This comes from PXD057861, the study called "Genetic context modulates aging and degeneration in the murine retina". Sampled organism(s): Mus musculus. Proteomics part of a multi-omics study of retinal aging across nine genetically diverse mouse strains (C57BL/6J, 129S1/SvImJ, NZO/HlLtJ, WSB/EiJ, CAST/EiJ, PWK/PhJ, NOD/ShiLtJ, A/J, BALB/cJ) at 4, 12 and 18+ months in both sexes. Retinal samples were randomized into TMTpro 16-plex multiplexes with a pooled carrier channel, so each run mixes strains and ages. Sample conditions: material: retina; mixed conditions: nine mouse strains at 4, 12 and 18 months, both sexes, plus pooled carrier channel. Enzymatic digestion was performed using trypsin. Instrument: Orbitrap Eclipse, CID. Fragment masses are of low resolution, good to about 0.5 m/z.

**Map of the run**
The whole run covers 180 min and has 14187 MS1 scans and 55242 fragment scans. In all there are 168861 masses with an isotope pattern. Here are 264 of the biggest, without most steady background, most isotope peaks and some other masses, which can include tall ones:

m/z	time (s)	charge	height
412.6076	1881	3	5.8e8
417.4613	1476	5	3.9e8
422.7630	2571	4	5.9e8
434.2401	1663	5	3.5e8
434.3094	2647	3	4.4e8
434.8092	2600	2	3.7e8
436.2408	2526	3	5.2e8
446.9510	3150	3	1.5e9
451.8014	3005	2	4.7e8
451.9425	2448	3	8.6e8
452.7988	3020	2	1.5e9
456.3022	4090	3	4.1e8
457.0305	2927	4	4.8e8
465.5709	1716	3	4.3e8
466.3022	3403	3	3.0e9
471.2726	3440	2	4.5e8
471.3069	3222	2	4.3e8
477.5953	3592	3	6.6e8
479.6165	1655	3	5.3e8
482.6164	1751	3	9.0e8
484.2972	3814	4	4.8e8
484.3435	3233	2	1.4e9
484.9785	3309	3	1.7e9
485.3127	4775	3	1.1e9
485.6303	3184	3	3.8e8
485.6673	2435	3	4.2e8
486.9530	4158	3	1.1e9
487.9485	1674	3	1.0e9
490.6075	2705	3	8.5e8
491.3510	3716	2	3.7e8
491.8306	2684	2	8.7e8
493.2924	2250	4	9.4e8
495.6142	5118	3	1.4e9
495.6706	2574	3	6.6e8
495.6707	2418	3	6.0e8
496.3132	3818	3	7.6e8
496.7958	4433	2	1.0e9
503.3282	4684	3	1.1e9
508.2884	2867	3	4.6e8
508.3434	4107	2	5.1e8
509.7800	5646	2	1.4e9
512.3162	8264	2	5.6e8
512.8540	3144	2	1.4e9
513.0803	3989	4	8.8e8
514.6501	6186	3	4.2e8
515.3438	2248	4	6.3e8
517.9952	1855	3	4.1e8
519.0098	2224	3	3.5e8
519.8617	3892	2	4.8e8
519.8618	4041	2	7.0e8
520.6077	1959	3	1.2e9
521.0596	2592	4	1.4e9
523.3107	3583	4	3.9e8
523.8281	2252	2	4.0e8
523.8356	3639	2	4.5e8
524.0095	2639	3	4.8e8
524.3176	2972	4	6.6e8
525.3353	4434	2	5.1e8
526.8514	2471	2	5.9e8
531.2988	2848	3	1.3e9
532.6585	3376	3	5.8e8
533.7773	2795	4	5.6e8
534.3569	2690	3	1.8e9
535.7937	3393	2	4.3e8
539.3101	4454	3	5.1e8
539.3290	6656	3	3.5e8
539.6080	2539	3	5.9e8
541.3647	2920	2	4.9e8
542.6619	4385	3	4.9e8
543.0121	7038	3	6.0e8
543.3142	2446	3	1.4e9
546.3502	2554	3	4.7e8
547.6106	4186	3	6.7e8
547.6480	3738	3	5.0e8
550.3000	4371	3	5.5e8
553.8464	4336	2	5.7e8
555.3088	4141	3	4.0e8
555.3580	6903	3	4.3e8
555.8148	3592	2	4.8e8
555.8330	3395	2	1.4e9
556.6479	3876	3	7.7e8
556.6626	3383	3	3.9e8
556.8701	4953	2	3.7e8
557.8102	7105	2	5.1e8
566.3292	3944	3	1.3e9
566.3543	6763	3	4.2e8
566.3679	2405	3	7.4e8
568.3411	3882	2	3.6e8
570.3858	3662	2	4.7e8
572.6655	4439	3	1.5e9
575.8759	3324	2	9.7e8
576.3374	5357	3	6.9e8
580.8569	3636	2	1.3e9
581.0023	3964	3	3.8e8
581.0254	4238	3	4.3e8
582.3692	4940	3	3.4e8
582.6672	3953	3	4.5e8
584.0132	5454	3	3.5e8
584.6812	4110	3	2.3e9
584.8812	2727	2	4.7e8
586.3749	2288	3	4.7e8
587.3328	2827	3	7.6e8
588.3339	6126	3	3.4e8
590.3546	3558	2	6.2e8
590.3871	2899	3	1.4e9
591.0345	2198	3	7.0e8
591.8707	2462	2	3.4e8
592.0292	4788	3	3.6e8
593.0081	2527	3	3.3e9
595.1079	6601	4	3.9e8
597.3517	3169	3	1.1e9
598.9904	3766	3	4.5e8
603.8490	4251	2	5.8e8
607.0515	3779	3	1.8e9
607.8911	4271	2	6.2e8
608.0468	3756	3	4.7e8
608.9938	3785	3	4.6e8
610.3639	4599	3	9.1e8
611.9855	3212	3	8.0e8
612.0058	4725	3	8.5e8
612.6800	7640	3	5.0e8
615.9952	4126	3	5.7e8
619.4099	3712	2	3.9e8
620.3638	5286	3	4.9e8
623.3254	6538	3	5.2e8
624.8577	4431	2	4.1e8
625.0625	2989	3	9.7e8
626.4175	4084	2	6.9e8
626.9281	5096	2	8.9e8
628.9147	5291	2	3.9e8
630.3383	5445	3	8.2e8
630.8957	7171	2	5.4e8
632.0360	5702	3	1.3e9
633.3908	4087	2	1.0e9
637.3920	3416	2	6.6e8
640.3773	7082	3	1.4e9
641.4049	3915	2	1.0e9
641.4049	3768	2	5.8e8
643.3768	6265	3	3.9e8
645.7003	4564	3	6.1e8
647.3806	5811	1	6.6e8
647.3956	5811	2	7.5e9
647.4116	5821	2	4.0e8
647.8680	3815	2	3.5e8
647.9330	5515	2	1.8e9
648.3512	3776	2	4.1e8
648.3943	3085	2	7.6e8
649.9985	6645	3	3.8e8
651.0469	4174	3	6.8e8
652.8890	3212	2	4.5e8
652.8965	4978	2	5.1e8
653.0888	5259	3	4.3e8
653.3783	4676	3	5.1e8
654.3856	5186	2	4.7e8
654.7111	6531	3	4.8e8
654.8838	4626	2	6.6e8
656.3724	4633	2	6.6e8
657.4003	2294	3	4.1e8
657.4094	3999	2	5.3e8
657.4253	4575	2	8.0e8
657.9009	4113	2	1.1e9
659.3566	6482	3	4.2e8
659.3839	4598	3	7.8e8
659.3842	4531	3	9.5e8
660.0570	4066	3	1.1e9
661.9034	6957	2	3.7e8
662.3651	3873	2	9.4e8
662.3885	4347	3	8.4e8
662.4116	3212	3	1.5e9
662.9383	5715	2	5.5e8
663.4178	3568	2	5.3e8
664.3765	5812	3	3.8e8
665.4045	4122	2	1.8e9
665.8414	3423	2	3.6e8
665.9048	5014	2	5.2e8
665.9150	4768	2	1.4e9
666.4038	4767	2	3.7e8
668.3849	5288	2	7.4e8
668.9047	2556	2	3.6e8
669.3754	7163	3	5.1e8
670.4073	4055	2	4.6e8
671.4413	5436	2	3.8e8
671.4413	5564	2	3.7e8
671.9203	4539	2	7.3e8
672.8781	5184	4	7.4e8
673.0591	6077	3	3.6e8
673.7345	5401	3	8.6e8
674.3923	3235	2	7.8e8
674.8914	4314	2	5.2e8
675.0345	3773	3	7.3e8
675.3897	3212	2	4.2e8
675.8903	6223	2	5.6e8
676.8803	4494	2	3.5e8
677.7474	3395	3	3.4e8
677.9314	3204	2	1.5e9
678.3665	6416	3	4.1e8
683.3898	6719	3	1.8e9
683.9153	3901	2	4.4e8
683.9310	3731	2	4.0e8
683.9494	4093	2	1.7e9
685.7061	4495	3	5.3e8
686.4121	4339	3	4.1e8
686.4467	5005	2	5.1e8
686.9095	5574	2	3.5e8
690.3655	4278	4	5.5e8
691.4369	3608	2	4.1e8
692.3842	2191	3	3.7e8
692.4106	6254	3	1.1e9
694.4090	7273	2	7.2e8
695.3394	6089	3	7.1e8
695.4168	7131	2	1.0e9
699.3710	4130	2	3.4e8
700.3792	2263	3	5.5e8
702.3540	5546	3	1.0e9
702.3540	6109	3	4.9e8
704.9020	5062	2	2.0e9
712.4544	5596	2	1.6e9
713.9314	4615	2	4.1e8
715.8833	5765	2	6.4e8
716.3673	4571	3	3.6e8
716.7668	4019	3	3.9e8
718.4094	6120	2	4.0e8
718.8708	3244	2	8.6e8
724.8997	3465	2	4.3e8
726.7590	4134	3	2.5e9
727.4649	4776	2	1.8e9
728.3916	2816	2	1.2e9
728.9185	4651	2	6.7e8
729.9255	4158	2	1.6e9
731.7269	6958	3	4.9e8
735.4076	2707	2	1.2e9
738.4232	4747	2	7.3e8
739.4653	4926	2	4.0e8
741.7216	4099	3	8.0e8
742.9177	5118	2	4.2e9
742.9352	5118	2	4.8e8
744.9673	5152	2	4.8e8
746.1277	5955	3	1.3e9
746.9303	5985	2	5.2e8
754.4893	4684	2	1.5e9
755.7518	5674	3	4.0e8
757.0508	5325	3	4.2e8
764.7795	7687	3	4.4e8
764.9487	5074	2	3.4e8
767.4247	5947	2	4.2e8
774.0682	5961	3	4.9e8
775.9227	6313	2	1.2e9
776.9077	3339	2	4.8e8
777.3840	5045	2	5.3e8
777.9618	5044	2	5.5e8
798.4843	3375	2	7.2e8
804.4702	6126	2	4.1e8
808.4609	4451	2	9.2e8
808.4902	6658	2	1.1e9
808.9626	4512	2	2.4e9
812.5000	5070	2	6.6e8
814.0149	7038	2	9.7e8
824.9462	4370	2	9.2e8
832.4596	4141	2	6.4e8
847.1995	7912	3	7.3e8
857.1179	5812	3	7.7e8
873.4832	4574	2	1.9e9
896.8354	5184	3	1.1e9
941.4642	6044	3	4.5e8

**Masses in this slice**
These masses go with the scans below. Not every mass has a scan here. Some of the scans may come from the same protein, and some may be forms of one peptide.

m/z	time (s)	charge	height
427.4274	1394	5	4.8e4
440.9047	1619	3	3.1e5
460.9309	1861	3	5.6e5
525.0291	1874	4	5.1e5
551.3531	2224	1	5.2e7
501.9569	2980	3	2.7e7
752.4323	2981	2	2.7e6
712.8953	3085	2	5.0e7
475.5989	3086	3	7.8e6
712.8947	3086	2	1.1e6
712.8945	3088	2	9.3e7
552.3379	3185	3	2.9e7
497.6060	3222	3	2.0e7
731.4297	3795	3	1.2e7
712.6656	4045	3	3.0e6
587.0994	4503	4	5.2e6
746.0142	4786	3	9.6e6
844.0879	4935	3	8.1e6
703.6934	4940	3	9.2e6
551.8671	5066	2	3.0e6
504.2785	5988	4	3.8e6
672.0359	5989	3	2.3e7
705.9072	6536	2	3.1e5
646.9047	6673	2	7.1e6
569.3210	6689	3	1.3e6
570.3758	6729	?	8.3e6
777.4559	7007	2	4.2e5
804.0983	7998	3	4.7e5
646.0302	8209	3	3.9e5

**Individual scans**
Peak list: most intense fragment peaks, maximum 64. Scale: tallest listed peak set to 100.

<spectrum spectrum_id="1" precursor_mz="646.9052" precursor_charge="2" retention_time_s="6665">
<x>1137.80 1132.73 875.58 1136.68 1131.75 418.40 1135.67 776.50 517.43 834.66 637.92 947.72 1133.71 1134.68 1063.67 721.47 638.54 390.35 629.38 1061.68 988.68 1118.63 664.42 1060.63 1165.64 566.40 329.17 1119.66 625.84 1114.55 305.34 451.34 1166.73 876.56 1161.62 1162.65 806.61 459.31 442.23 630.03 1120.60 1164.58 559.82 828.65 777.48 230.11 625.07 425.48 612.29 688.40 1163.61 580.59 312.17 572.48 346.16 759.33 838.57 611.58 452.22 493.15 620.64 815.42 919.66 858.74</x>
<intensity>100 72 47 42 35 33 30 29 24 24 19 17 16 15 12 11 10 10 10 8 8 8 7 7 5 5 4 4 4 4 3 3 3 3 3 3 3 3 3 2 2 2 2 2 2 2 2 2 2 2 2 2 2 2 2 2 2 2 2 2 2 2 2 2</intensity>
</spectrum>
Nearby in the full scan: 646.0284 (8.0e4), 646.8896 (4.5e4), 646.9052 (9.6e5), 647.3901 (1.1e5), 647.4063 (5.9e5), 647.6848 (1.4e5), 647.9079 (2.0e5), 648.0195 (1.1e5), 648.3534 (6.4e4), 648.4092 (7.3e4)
Candidate: (tmtpro)-LVFGLLNGR
Confidence: high, 99%
Close rivals: -
From: Purine nucleoside phosphorylase (Pnp, P23492)
Assigned peaks:
y4 2+: 230.11
y3-NH3: 329.17
a1: 390.35
b1: 418.40
y4-NH3: 442.23
y4: 459.31
b2: 517.43
y6: 629.38
precursor-H2O 2+: 637.92
b3: 664.42
b4: 721.47
y7: 776.50
y7 isotope: 777.48
a5: 806.61
b5: 834.66
y8: 875.58
y8 isotope: 876.56
b6: 947.72
b7: 1061.68
b8: 1118.63
b8 isotope: 1119.66

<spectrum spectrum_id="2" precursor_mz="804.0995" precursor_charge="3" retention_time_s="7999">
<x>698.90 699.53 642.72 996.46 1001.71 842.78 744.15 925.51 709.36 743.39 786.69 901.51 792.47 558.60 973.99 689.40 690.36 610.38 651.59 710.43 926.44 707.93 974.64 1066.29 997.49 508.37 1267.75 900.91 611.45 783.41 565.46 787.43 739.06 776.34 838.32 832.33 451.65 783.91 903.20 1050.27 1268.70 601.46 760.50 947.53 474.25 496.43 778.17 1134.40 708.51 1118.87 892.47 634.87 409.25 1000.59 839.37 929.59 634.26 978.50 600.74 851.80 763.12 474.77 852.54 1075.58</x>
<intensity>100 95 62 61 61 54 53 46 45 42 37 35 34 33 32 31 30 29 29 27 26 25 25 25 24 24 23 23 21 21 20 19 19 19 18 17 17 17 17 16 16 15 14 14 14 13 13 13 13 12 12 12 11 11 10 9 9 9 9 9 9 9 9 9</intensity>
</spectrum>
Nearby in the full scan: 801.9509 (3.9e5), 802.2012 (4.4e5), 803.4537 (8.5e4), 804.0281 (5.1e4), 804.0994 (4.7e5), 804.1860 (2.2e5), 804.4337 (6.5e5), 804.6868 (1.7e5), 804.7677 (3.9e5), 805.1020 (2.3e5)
Candidate: (tmtpro)-VSVVPDEVATIASEVNSFSR
Confidence: high, 99%
Close rivals: -
From: FAD synthase (Flad1, Q8R123)
Assigned peaks:
y3: 409.25
y4: 496.43
y5: 610.38
b10 2+: 651.59
b4: 689.40
b11-H2O 2+: 698.90
b11 2+: 707.93
y6: 709.36
y6 isotope: 710.43
b12 2+: 743.39
b13-H2O 2+: 778.17
b5 or b13 2+: 786.69
y7: 838.32
y7 isotope: 839.37
b14-H2O 2+: 842.78
b14 2+: 851.80
b15 2+: 900.91
b6: 901.51
y8: 925.51
y8 isotope: 926.44
y9-H2O: 978.50
y9: 996.46
y9 isotope: 997.49
b17 2+: 1001.71
b18-H2O 2+: 1066.29
b19 2+: 1118.87

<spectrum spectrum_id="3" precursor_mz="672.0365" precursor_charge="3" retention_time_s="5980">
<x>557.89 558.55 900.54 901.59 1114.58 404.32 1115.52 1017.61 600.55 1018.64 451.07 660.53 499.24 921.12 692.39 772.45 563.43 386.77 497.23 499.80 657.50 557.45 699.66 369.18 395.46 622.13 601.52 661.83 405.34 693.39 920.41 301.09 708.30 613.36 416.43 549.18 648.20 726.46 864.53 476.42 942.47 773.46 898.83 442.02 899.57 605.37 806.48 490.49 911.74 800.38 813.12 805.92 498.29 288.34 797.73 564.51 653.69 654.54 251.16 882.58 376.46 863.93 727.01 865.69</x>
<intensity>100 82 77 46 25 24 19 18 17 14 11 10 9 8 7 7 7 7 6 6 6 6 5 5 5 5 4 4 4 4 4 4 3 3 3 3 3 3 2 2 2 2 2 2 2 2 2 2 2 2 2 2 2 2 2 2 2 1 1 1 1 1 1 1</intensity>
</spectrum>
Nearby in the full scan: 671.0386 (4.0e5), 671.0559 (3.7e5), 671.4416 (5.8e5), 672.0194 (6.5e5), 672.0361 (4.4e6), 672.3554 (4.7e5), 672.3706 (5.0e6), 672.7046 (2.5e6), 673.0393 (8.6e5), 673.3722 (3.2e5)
Candidate: (tmtpro)-VPVGDQPPDIEFQIR
Confidence: high, 99%
Close rivals: -
From: Dynamin-1 (Dnm1, P39053)
Assigned peaks:
b1: 404.32
b1 isotope: 405.34
y3: 416.43
b6 2+: 451.07
b7 2+: 499.24
y9 2+: 557.89
y4: 563.43
y4 isotope: 564.51
b3: 600.55
b3 isotope: 601.52
b9 2+: 605.37
b4: 657.50
b10 2+: 661.83
y5: 692.39
y5 isotope: 693.39
b11 2+: 726.46
b5: 772.45
b5 isotope: 773.46
b6: 900.54
b6 isotope: 901.59
y8: 1017.61
y8 isotope: 1018.64
y9: 1114.58
y9 isotope: 1115.52

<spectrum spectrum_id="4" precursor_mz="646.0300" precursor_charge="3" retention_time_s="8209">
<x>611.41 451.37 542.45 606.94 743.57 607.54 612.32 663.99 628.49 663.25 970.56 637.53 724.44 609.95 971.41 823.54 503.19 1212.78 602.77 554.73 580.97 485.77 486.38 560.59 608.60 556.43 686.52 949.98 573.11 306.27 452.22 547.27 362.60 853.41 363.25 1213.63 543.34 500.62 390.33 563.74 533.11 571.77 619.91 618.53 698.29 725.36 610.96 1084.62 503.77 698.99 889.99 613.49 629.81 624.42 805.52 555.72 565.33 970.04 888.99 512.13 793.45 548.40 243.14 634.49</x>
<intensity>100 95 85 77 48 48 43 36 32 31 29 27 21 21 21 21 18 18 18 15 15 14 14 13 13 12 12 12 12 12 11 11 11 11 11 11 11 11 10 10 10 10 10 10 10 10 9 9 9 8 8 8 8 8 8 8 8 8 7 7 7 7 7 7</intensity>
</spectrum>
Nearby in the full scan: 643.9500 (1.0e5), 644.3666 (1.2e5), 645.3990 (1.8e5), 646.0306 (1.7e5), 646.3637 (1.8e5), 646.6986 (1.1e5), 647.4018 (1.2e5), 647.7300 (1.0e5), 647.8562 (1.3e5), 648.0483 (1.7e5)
Candidate: (tmtpro)-LFEEFLELC(cam)K(tmtpro)
Confidence: high, 99%
Close rivals: -
From: Death domain-associated protein 6 (Daxx, O35613)
Assigned peaks:
y2 2+: 306.27
a1: 390.33
y1: 451.37
y1 isotope: 452.22
b5 2+: 485.77
b6 2+: 542.45
b2: 565.33
b7 2+: 606.94
y2: 611.41
y2 isotope: 612.32
b8 2+: 663.25
y8 2+: 686.52
y3: 724.44
y3 isotope: 725.36
b9 2+: 743.57
b4-H2O: 805.52
b4: 823.54
y4: 853.41
b5: 970.56
b5 isotope: 971.41
b7: 1212.78
b7 isotope: 1213.63

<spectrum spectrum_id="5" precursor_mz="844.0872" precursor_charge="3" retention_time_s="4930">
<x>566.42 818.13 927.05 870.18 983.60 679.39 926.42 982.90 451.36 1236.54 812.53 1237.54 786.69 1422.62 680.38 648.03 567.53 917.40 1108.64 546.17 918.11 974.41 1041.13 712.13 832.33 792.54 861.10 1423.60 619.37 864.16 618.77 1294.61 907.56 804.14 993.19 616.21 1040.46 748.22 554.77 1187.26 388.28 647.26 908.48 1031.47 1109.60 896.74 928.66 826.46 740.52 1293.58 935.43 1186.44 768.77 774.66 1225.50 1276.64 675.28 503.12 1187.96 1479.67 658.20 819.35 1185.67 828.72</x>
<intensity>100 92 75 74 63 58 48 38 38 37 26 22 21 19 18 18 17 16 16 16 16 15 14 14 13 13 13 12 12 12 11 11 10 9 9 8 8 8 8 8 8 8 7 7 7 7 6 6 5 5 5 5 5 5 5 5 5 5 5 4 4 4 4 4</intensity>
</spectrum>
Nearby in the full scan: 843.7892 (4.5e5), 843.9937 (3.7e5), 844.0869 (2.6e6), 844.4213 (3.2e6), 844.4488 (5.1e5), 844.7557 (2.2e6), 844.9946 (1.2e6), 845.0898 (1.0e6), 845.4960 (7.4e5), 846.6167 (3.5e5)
Candidate: (ac)-MDQEEEK(tmtpro)GEGGSDLLDK(tmtpro)
Confidence: high, 99%
Close rivals: -
From: Purkinje cell protein 2 (L7) (Pcp2, A8IK50)
Assigned peaks:
y1: 451.36
b4: 546.17
y8 2+: 554.77
y2: 566.42
y2 isotope: 567.53
b7 2+: 618.77
y9 2+ or y12 3+: 619.37
y10 2+: 648.03
b5-NH3: 658.20
b5: 675.28
y3: 679.39
y3 isotope: 680.38
b9 2+: 712.13
b10 2+: 740.52
b11 2+: 768.77
y16 3+: 786.69
y4: 792.54
b6 or b12-NH3 2+: 804.14
b12 2+: 812.53
b13-H2O 2+: 861.10
y11 2+: 864.16
b13 2+: 870.18
y5: 907.56
b14-H2O 2+: 917.40
b14 2+: 926.42
y12 2+: 928.66
b15-NH3 2+ or b15-H2O 2+: 974.41
b15 2+: 982.90
y13 2+: 993.19
b16-H2O 2+: 1031.47
b16 2+: 1040.46
y8: 1108.64
y8 isotope: 1109.60
b7: 1236.54
b7 isotope: 1237.54
b8: 1293.58
y10: 1294.61
b9: 1422.62
b9 isotope: 1423.60
b10: 1479.67

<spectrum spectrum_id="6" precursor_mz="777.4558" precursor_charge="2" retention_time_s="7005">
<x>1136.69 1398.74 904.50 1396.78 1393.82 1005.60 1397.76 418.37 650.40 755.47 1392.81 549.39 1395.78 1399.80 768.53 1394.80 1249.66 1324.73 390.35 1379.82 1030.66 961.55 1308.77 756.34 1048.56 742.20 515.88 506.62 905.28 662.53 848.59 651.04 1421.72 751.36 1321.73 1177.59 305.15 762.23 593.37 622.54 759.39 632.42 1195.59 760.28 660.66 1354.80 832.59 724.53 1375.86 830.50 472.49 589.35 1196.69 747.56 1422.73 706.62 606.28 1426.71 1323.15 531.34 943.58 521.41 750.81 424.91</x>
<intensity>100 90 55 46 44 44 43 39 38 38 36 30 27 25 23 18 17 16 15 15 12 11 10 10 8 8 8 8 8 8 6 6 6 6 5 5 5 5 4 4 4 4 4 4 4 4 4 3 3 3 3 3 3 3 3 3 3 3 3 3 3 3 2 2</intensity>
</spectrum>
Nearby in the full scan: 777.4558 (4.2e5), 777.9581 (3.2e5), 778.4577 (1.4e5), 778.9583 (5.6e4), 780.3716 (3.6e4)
Candidate: (tmtpro)-LMTPTLSFLAR
Confidence: high, 99%
Close rivals: -
From: MAP7 domain-containing protein 1 (Map7d1, A2AJI0)
Assigned peaks:
a1: 390.35
b1: 418.37
a2: 521.41
b2-H2O: 531.34
b2: 549.39
y5: 593.37
a3: 622.54
b3-H2O: 632.42
b3: 650.40
b4: 747.56
precursor-H2O 2+: 768.53
b5-H2O: 830.50
b5: 848.59
y8: 904.50
b6-H2O: 943.58
b6: 961.55
y9: 1005.60
b7-H2O: 1030.66
b7: 1048.56
y10: 1136.69
b8-H2O: 1177.59
b8: 1195.59
b8 isotope: 1196.69
b9: 1308.77
b10: 1379.82

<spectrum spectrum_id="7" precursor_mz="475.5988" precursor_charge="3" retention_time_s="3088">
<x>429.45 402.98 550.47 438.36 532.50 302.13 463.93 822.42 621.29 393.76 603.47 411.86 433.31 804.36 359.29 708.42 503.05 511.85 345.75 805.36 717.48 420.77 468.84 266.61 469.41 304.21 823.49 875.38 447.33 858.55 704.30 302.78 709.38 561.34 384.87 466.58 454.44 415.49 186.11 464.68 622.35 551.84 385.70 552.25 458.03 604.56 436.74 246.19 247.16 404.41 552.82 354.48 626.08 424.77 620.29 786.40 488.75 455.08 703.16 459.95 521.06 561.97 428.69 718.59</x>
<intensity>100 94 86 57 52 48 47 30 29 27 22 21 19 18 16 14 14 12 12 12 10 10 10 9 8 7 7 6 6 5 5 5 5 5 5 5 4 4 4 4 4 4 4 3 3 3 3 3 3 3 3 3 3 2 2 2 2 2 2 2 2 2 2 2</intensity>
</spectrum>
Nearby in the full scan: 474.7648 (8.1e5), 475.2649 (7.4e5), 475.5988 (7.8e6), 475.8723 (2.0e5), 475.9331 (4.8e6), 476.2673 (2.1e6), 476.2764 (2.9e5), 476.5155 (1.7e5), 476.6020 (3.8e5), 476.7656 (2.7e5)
Candidate: (tmtpro)-QVANSAFVER
Confidence: high, 99%
Close rivals: -
From: Heat shock protein HSP 90-alpha (Hsp90aa1, P07901) (or a close relative)
Assigned peaks:
y2: 304.21
y6-H2O 2+: 345.75
b4 2+: 359.29
b5-H2O 2+: 393.76
b5 2+: 402.98
y7 2+: 411.86
b6-H2O 2+: 429.45
b1: 433.31
b6 2+: 438.36
y8 2+: 447.33
b7-H2O 2+: 503.05
b7 2+: 511.85
b2: 532.50
y4: 550.47
b3: 603.47
b3 isotope: 604.56
y5: 621.29
y5 isotope: 622.35
y6: 708.42
y6 isotope: 709.38
b4: 717.48
b4 isotope: 718.59
b5: 804.36
b5 isotope: 805.36
y7: 822.42
y7 isotope: 823.49

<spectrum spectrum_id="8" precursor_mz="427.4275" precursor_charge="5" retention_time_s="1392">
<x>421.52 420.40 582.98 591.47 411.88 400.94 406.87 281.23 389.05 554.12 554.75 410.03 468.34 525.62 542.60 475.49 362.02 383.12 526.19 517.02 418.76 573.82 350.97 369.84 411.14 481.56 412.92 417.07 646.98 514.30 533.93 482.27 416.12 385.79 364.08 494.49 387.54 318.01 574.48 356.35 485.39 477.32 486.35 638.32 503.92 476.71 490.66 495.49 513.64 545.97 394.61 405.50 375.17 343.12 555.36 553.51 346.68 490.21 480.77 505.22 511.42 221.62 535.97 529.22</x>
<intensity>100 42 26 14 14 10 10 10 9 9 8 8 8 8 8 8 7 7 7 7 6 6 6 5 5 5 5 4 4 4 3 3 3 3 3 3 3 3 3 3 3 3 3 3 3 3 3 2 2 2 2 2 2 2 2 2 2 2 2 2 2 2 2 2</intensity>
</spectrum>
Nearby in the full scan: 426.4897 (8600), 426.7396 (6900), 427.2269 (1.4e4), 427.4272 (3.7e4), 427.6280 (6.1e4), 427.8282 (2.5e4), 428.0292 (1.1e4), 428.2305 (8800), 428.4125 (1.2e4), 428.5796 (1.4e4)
Candidate: (tmtpro)-HSYENDGGQPHK(tmtpro)R
Confidence: high, 98%
Close rivals: -
From: Nuclear cap-binding protein subunit 1 (Ncbp1, Q3UYV9)
Assigned peaks:
y4 2+: 421.52
b5 2+: 468.34
b2: 529.22
b7 2+: 554.12
b8 2+: 582.98

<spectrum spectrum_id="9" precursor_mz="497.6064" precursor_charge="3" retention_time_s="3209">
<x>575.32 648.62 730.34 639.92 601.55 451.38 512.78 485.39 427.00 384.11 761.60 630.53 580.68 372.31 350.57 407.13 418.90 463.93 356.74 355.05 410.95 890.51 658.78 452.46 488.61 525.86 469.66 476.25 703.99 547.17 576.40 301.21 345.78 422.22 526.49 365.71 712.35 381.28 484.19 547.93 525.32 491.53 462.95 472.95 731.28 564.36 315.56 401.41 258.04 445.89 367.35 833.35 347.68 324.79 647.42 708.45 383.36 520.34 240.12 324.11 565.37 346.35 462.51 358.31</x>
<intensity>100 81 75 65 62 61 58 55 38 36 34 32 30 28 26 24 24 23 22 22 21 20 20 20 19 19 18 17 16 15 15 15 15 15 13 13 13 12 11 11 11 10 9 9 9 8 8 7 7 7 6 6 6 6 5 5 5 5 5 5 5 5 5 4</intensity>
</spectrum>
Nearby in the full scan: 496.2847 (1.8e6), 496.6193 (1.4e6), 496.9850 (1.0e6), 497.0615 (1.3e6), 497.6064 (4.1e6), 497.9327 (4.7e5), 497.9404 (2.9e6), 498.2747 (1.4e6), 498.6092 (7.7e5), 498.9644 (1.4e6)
Candidate: no peptide assigned

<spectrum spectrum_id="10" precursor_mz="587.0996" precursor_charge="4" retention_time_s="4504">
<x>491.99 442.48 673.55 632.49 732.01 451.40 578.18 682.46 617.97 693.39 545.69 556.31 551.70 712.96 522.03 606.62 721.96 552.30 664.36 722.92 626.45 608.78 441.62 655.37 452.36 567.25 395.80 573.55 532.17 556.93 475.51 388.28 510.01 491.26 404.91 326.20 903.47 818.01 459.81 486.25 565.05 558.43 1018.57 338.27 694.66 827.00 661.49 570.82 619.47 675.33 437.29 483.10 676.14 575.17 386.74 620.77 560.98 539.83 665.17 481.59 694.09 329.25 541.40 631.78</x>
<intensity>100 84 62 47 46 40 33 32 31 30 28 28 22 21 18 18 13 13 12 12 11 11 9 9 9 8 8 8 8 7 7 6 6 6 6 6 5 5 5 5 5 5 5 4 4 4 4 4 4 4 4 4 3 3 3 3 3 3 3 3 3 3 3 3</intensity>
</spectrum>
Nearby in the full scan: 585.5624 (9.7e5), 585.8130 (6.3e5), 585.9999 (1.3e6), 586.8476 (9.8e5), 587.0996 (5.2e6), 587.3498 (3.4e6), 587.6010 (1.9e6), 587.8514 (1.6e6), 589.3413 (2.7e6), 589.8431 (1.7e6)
Candidate: (tmtpro)-SLTSPLDDTEVK(tmtpro)K(tmtpro)
Confidence: high, 99%
Close rivals: -
From: Vesicle-associated membrane protein-associated protein B (Vapb, Q9QY76)
Assigned peaks:
y2 2+: 442.48
y1: 451.40
y3 2+: 491.99
y4 2+: 556.31
b8 2+: 567.25
b3: 606.62
b9 2+: 617.97
y6-H2O 2+: 655.37
y6 2+: 664.36
b10-H2O 2+: 673.55
b10 2+: 682.46
b4: 693.39
y7-H2O 2+: 712.96
y7 2+: 721.96
b11 2+: 732.01
y9 2+: 827.00
b6: 903.47
b7: 1018.57

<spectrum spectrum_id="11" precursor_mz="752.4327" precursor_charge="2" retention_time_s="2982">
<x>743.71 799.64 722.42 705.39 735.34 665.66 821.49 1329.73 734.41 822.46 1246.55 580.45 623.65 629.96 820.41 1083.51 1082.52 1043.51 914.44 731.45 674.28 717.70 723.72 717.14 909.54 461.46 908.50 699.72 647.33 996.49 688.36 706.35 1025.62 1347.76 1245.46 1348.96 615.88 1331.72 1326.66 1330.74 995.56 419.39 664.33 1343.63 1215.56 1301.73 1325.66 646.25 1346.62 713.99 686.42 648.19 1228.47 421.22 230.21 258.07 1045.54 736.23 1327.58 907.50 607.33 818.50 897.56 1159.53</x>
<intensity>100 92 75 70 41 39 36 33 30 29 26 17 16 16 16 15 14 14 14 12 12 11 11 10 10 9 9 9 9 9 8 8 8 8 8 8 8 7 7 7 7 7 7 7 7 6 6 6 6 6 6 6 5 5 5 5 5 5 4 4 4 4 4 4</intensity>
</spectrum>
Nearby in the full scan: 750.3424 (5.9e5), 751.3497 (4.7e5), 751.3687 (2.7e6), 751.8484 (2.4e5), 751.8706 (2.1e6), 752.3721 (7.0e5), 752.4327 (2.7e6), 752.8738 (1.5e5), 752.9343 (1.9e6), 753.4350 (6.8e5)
Candidate: (tmtpro)-REDLLNNVAR
Confidence: high, 99%
Close rivals: -
From: 4-aminobutyrate aminotransferase, mitochondrial (Abat, P61922)
Assigned peaks:
b1: 461.46
b7 2+: 580.45
b8 2+: 629.96
b9 2+: 665.66
y6: 686.42
b3-NH3: 688.36
b3: 705.39
b3 isotope: 706.35
precursor-H2O 2+: 743.71
y7: 799.64
b4: 818.50
y8-NH3: 897.56
y8: 914.44
y9: 1043.51
b6: 1045.54
b7: 1159.53
a9: 1301.73
b9: 1329.73
b9 isotope: 1330.74

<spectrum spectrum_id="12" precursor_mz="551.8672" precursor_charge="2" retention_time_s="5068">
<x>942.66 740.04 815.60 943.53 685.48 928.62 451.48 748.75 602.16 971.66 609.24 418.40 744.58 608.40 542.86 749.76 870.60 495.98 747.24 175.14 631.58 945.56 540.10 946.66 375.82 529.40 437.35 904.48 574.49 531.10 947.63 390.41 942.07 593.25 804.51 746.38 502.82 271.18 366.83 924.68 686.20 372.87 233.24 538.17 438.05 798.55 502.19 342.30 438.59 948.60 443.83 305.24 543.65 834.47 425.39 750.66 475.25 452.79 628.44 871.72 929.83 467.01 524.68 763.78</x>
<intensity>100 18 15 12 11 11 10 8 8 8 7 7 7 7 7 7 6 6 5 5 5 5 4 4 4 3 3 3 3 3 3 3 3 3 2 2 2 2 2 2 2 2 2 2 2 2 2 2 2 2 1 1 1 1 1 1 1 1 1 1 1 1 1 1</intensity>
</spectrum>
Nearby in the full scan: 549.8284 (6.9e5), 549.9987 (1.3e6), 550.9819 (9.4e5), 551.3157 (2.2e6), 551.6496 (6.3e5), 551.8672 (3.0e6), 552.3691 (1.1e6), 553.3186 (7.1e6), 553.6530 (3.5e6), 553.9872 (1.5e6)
Candidate: (tmtpro)-LGVGLALR
Confidence: fairly high, 95%
Close rivals: -
From: Fatty acid-binding protein 5 (Fabp5, Q05816)
Assigned peaks:
y1: 175.14
y2-NH3: 271.18
a1: 390.41
b1: 418.40
y5: 529.40
b3: 574.49
b4: 631.58
y7: 685.48
b5: 744.58
b6: 815.60
b7: 928.62

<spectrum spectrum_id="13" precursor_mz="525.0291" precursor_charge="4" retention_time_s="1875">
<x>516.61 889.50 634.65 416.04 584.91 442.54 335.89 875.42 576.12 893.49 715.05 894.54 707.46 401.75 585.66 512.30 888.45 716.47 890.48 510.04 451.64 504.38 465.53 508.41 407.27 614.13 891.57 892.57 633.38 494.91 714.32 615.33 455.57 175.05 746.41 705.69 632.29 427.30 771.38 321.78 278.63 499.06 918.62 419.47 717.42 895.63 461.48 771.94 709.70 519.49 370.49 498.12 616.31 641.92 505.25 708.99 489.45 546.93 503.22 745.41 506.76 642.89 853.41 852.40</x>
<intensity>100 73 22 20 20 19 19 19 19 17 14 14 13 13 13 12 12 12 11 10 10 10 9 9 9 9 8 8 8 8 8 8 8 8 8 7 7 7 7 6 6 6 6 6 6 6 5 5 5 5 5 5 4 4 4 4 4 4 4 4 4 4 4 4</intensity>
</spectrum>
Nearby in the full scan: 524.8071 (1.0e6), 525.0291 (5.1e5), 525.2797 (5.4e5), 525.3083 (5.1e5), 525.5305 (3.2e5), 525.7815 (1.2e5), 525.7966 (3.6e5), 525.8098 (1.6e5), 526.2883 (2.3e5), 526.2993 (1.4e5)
Candidate: (tmtpro)-HNNC(cam)VTLTHTNQVVR
Confidence: high, 99%
Close rivals: -
From: von Willebrand factor A domain-containing protein 8 (Vwa8, Q8CC88)
Assigned peaks:
y1: 175.05
b3 2+: 335.89
b4 2+: 416.04
y7 2+: 427.30
b5 2+: 465.53
y10 2+: 584.91
y11 2+: 634.65
y12 2+: 714.32
y6: 716.47
y6 isotope: 717.42
y13 2+: 771.38
y7: 853.41

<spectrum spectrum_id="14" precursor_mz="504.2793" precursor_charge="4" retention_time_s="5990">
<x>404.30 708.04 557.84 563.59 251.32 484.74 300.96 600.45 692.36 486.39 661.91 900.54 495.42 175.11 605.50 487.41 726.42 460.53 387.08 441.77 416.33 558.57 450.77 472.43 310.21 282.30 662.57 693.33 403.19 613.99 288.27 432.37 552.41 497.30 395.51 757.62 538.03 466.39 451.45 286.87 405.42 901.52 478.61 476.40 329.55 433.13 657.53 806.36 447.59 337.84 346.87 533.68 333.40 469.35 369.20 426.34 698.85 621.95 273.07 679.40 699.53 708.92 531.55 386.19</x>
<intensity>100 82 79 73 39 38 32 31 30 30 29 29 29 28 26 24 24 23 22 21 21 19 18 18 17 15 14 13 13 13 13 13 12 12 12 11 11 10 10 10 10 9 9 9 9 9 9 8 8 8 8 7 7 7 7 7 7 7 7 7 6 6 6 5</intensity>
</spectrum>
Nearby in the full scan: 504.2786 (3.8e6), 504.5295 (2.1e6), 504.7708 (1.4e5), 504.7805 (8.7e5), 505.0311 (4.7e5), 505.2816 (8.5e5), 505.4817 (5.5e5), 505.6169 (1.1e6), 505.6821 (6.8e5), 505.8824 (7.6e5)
The same neutral mass as scan 3, at another charge and at about the same time. Recurring here: scan 3's b4, b6, b9 2+, b10 2+, b11 2+, y3, y5 and y9 2+.
Candidate: (tmtpro)-VPVGDQPPDIEFQIR
Confidence: high, 99%
Close rivals: -
From: Dynamin-1 (Dnm1, P39053)
Assigned peaks:
y1: 175.11
b2 2+: 251.32
y4 2+: 282.30
y2: 288.27
b3 2+: 300.96
y5 2+: 346.87
b1: 404.30
b1 isotope: 405.42
y3: 416.33
y9 2+: 557.84
b3: 600.45
b9 2+: 605.50
y10 2+: 621.95
b4: 657.53
b10 2+: 661.91
y11 2+: 679.40
y5: 692.36
y5 isotope: 693.33
y12-H2O 2+: 698.85
y12 2+: 708.04
b11 2+: 726.42
y13 2+: 757.62
b6: 900.54
b6 isotope: 901.52

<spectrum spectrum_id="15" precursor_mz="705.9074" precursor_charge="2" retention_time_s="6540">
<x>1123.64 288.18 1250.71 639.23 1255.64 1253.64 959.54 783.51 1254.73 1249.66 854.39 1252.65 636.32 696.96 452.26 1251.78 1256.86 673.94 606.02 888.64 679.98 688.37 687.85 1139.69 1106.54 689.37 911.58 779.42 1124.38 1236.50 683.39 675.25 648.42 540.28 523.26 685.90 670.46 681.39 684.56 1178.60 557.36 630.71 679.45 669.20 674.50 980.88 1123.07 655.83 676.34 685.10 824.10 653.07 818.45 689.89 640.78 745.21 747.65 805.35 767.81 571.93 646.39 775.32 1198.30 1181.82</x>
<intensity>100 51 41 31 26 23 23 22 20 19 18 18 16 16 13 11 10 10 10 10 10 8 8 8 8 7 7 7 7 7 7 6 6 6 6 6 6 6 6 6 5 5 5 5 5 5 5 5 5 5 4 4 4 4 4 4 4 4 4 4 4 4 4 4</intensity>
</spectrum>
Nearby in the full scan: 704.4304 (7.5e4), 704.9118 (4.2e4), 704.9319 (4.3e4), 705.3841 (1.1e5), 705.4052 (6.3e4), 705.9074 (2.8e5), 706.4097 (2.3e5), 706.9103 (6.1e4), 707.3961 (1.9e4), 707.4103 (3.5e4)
Candidate: (tmtpro)-FAIFAGPDLR
Confidence: high, 99%
Close rivals: -
From: Netrin-G2 (Ntng2, Q8R4F1)
Assigned peaks:
y2: 288.18
b1: 452.26
b2: 523.26
y5-NH3: 540.28
y5: 557.36
b3: 636.32
precursor-H2O 2+: 696.96
y7: 775.32
b4: 783.51
b5: 854.39
y8: 888.64
b6: 911.58
y9: 959.54
b8: 1123.64

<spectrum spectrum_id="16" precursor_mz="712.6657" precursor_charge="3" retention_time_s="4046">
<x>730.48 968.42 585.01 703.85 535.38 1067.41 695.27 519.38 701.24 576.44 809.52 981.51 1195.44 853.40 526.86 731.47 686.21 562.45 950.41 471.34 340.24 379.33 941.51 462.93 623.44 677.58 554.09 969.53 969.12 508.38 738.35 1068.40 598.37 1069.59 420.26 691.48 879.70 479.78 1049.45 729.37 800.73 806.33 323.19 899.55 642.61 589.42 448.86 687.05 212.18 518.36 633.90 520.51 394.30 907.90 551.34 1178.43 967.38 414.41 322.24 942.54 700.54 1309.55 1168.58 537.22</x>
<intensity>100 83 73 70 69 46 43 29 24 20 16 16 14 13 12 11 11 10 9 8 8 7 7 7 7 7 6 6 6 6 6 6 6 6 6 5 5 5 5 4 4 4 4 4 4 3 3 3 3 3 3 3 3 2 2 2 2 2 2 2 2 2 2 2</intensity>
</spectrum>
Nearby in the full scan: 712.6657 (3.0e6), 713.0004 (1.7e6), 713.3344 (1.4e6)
Candidate: (tmtpro)-DVPNPNQVDDDDEGFR
Confidence: high, 99%
Close rivals: -
From: Nuclear cap-binding protein subunit 1 (Ncbp1, Q3UYV9)
Assigned peaks:
y2: 322.24
y3: 379.33
b1: 420.26
b6 2+: 471.34
y4: 508.38
b2: 519.38
b2 isotope: 520.51
b7 2+: 535.38
b8 2+: 585.01
y5: 623.44
y12 2+: 703.85
b4: 730.48
b4 isotope: 731.47
y6: 738.35
y14 2+ or b5-H2O: 809.52
y7: 853.40
b6: 941.51
b6 isotope: 942.54
y8-H2O: 950.41
y8: 968.42
b15 2+: 981.51
y9-H2O: 1049.45
y9: 1067.41
y9 isotope: 1068.40
b8: 1168.58
y10: 1195.44
y11: 1309.55

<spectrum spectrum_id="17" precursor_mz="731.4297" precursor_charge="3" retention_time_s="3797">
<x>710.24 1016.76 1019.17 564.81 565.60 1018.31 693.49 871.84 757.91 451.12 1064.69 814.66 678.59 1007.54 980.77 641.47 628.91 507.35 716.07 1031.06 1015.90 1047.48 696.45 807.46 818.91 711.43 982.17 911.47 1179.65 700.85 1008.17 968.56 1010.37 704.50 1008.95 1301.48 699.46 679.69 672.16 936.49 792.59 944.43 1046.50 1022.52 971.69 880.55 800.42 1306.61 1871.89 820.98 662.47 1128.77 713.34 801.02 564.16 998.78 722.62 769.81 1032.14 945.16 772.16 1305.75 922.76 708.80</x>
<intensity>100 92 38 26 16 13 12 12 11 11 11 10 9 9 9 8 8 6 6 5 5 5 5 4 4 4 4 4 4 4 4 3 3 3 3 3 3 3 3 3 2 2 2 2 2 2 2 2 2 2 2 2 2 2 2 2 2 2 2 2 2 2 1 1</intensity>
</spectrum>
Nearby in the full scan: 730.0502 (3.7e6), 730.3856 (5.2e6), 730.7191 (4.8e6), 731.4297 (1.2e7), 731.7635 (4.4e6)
Candidate: (tmtpro)-K(tmtpro)YIDQEELNK(tmtpro)
Confidence: high, 99%
Close rivals: -
From: Heat shock protein HSP 90-alpha (Hsp90aa1, P07901) (or a close relative)
Assigned peaks:
b2 2+: 451.12
b3 2+: 507.35
b4 2+: 564.81
b5 2+: 628.91
y3: 678.59
y3 isotope: 679.69
b6 2+: 693.49
b7 2+: 757.91
y4: 807.46
b8 2+: 814.66
b9 2+: 871.84
y5: 936.49
y6: 1064.69
b4: 1128.77
y7: 1179.65

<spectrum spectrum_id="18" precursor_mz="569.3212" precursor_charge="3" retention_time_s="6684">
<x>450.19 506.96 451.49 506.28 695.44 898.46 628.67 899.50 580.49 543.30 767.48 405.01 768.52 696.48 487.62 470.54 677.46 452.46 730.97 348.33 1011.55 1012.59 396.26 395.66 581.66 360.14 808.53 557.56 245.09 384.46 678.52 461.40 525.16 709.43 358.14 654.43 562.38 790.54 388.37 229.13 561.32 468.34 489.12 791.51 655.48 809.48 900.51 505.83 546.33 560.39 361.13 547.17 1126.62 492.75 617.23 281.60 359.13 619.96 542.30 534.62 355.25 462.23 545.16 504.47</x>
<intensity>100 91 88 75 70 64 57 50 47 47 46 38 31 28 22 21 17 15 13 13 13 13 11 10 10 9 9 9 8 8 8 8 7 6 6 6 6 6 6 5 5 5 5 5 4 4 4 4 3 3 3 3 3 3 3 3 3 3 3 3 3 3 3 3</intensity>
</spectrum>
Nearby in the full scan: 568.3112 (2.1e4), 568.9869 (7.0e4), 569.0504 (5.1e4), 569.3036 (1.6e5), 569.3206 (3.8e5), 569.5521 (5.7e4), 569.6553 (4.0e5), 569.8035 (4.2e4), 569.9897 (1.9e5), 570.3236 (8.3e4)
Candidate: (tmtpro)-YWLMLDEK(tmtpro)
Confidence: high, 99%
Close rivals: -
From: Prostaglandin E synthase 2 (Ptges2, Q8BWM0)
Assigned peaks:
y3 2+: 348.33
b3 2+: 384.46
y4 2+: 405.01
b4 2+: 450.19
y1: 451.49
y1 isotope: 452.46
b1: 468.34
y5 2+: 470.54
b5 2+: 506.28
y2-H2O: 562.38
y2: 580.49
y2 isotope: 581.66
b7 2+: 628.67
b2: 654.43
y3-H2O: 677.46
y3-H2O isotope: 678.52
y3: 695.44
y3 isotope: 696.48
b3: 767.48
y4-H2O: 790.54
y4: 808.53
y4 isotope: 809.48
b4: 898.46
b5: 1011.55
b6: 1126.62

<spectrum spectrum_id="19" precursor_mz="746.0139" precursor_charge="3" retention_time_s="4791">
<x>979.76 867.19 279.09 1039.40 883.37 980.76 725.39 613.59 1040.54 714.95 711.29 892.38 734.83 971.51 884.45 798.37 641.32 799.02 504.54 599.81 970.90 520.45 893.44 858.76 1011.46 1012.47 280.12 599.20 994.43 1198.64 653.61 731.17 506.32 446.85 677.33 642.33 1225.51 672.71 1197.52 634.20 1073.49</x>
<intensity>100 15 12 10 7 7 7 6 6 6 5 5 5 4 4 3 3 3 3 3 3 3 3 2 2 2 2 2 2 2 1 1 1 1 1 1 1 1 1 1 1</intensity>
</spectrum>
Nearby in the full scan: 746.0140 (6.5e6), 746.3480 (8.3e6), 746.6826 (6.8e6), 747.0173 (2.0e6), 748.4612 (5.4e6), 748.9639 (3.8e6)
Candidate: (tmtpro)-EAEEEFWQNQHPQPY
Confidence: high, 99%
Close rivals: -
From: NADH dehydrogenase [ubiquinone] 1 beta subcomplex subunit 9 (Ndufb9, Q9CQJ8)
Assigned peaks:
y2: 279.09
y5: 641.32
y5 isotope: 642.33
b9-H2O 2+: 725.39
b9 2+: 734.83
b10 2+: 798.37
b11 2+: 867.19
y7: 883.37
y7 isotope: 884.45
b5: 892.38
b5 isotope: 893.44
b13 2+: 979.76
y8: 1011.46
b6: 1039.40
b6 isotope: 1040.54
y9: 1197.52
b7: 1225.51

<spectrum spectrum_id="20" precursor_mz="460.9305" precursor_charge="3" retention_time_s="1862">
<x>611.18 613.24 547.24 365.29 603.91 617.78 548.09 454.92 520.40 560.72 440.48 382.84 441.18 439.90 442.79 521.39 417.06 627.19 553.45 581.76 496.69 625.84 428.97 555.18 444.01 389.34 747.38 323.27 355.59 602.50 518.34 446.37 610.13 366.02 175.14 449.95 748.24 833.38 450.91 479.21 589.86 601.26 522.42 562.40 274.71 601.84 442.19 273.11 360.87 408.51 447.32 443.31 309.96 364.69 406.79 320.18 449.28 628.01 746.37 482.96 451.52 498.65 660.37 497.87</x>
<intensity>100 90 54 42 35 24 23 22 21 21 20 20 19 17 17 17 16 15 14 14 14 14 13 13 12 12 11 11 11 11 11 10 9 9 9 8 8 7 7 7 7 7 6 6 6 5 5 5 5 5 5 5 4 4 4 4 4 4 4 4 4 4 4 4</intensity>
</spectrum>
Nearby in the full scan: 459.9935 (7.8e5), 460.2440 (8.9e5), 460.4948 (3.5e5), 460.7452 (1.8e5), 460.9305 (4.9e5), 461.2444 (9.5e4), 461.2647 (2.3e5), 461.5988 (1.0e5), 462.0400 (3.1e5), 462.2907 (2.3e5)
Candidate: (tmtpro)-SRSEVELTR
Confidence: high, 99%
Close rivals: -
From: GMP reductase 2 (Gmpr2, Q99L27)
Assigned peaks:
y1: 175.14
b2 2+: 274.71
b4 2+: 382.84
y3: 389.34
b6 2+: 496.69
y4: 518.34
a2: 520.40
b7 2+: 553.45
b8 2+: 603.91
y7: 833.38

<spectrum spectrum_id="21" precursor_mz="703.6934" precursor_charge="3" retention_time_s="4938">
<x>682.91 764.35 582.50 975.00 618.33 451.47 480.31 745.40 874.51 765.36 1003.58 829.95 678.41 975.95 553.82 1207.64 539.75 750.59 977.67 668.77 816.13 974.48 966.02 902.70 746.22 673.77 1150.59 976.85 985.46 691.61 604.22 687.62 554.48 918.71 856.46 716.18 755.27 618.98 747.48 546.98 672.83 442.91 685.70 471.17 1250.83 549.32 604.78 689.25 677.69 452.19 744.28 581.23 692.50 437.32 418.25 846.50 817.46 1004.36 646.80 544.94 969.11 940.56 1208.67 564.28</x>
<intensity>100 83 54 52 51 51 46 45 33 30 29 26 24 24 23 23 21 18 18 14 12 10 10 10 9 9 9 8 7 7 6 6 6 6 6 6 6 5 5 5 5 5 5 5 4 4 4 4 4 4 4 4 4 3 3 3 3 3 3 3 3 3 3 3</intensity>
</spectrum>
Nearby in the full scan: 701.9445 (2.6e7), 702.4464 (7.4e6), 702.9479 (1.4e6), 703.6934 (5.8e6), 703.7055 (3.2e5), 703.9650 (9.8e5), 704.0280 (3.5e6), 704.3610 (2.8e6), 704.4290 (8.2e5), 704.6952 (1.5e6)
Candidate: (tmtpro)-LMESHGFEEYMK(tmtpro)
Confidence: high, 99%
Close rivals: -
From: Fatty acid-binding protein 5 (Fabp5, Q05816)
Assigned peaks:
b1: 418.25
y1: 451.47
b6 2+: 480.31
b2: 549.32
b7 2+: 553.82
y2: 582.50
b8 2+: 618.33
y8 2+: 672.83
b9-H2O 2+: 673.77
b3: 678.41
b9 2+: 682.91
y3: 745.40
y3 isotope: 746.22
b4-H2O: 747.48
b10 2+: 764.35
b11 2+: 829.95
y11 2+: 846.50
y4-H2O: 856.46
y4: 874.51
b5: 902.70
y5-H2O: 985.46
y5: 1003.58
y6: 1150.59
y7: 1207.64
y7 isotope: 1208.67

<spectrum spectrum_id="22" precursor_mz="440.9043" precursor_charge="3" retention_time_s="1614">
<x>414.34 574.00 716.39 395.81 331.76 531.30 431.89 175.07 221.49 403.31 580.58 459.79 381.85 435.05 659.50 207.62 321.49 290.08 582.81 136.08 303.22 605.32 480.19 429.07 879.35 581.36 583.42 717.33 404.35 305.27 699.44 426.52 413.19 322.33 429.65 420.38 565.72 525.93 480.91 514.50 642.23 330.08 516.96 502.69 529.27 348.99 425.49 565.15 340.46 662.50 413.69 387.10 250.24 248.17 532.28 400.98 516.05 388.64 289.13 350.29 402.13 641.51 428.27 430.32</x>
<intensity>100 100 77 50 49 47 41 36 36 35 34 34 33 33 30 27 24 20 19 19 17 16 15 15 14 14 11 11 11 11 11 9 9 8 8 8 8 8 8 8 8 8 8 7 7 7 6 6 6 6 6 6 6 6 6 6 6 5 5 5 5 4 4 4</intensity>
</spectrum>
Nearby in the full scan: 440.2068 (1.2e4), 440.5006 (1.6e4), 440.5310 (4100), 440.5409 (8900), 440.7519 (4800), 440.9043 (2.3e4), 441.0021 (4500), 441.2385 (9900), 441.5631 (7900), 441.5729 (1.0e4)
Candidate: (tmtpro)-HYGQQIDR
Confidence: high, 99%
Close rivals: -
From: Zinc phosphodiesterase ELAC protein 2 (Elac2, Q80Y81)
Assigned peaks:
Y immonium: 136.08
y1: 175.07
y2: 290.08
b2 2+: 303.22
y5 2+: 330.08
b3 2+: 331.76
b4 2+: 395.81
y3: 403.31
y3 isotope: 404.35
a1: 414.34
precursor-H2O 3+: 435.05
b5 2+: 459.79
y4: 531.30
y4 isotope: 532.28
b7 2+: 574.00
b2: 605.32
y5: 659.50
b3: 662.50
y6: 716.39
y6 isotope: 717.33
y7: 879.35

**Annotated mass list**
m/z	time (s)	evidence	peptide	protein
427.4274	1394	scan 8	(tmtpro)-HSYENDGGQPHK(tmtpro)R	Ncbp1
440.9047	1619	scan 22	(tmtpro)-HYGQQIDR	Elac2
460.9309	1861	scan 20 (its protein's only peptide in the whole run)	(tmtpro)-SRSEVELTR	Gmpr2 (rests on one peptide)
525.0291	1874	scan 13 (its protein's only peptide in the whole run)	(tmtpro)-HNNC(cam)VTLTHTNQVVR	Vwa8 (rests on one peptide)
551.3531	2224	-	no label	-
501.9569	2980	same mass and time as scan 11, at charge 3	(tmtpro)-REDLLNNVAR	Abat
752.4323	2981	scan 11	(tmtpro)-REDLLNNVAR	Abat
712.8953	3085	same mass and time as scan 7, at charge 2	(tmtpro)-QVANSAFVER	Hsp90aa1 (or a close relative)
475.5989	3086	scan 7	(tmtpro)-QVANSAFVER	Hsp90aa1 (or a close relative)
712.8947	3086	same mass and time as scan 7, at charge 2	(tmtpro)-QVANSAFVER	Hsp90aa1 (or a close relative)
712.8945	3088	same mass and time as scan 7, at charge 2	(tmtpro)-QVANSAFVER	Hsp90aa1 (or a close relative)
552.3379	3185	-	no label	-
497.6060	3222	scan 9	no label	-
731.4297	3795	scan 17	(tmtpro)-K(tmtpro)YIDQEELNK(tmtpro)	Hsp90aa1 (or a close relative)
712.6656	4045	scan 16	(tmtpro)-DVPNPNQVDDDDEGFR	Ncbp1
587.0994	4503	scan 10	(tmtpro)-SLTSPLDDTEVK(tmtpro)K(tmtpro)	Vapb
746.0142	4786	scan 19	(tmtpro)-EAEEEFWQNQHPQPY	Ndufb9
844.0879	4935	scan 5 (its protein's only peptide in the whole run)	(ac)-MDQEEEK(tmtpro)GEGGSDLLDK(tmtpro)	Pcp2 (rests on one peptide)
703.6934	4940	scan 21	(tmtpro)-LMESHGFEEYMK(tmtpro)	Fabp5
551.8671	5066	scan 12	(tmtpro)-LGVGLALR	Fabp5
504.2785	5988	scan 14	(tmtpro)-VPVGDQPPDIEFQIR	Dnm1
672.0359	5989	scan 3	(tmtpro)-VPVGDQPPDIEFQIR	Dnm1
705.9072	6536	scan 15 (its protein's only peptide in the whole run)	(tmtpro)-FAIFAGPDLR	Ntng2 (rests on one peptide)
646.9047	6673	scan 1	(tmtpro)-LVFGLLNGR	Pnp
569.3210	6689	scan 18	(tmtpro)-YWLMLDEK(tmtpro)	Ptges2
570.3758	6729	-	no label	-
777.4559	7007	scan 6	(tmtpro)-LMTPTLSFLAR	Map7d1
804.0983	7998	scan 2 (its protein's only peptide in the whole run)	(tmtpro)-VSVVPDEVATIASEVNSFSR	Flad1 (rests on one peptide)
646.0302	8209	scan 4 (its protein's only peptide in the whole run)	(tmtpro)-LFEEFLELC(cam)K(tmtpro)	Daxx (rests on one peptide)

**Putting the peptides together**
- Scans 7 and 17: 2 peptides of Heat shock protein HSP 90-alpha (Hsp90aa1, P07901). These scans cover residues 284-293 and 502-511 of its 733 residues. Each could also come from a close relative.
- Scans 8 and 16: 2 peptides of Nuclear cap-binding protein subunit 1 (Ncbp1, Q3UYV9). These scans cover residues 6-18 and 523-538 of its 790 residues.
- Scans 12 and 21: 2 peptides of Fatty acid-binding protein 5 (Fabp5, Q05816). These scans cover residues 13-24 and 26-33 of its 135 residues.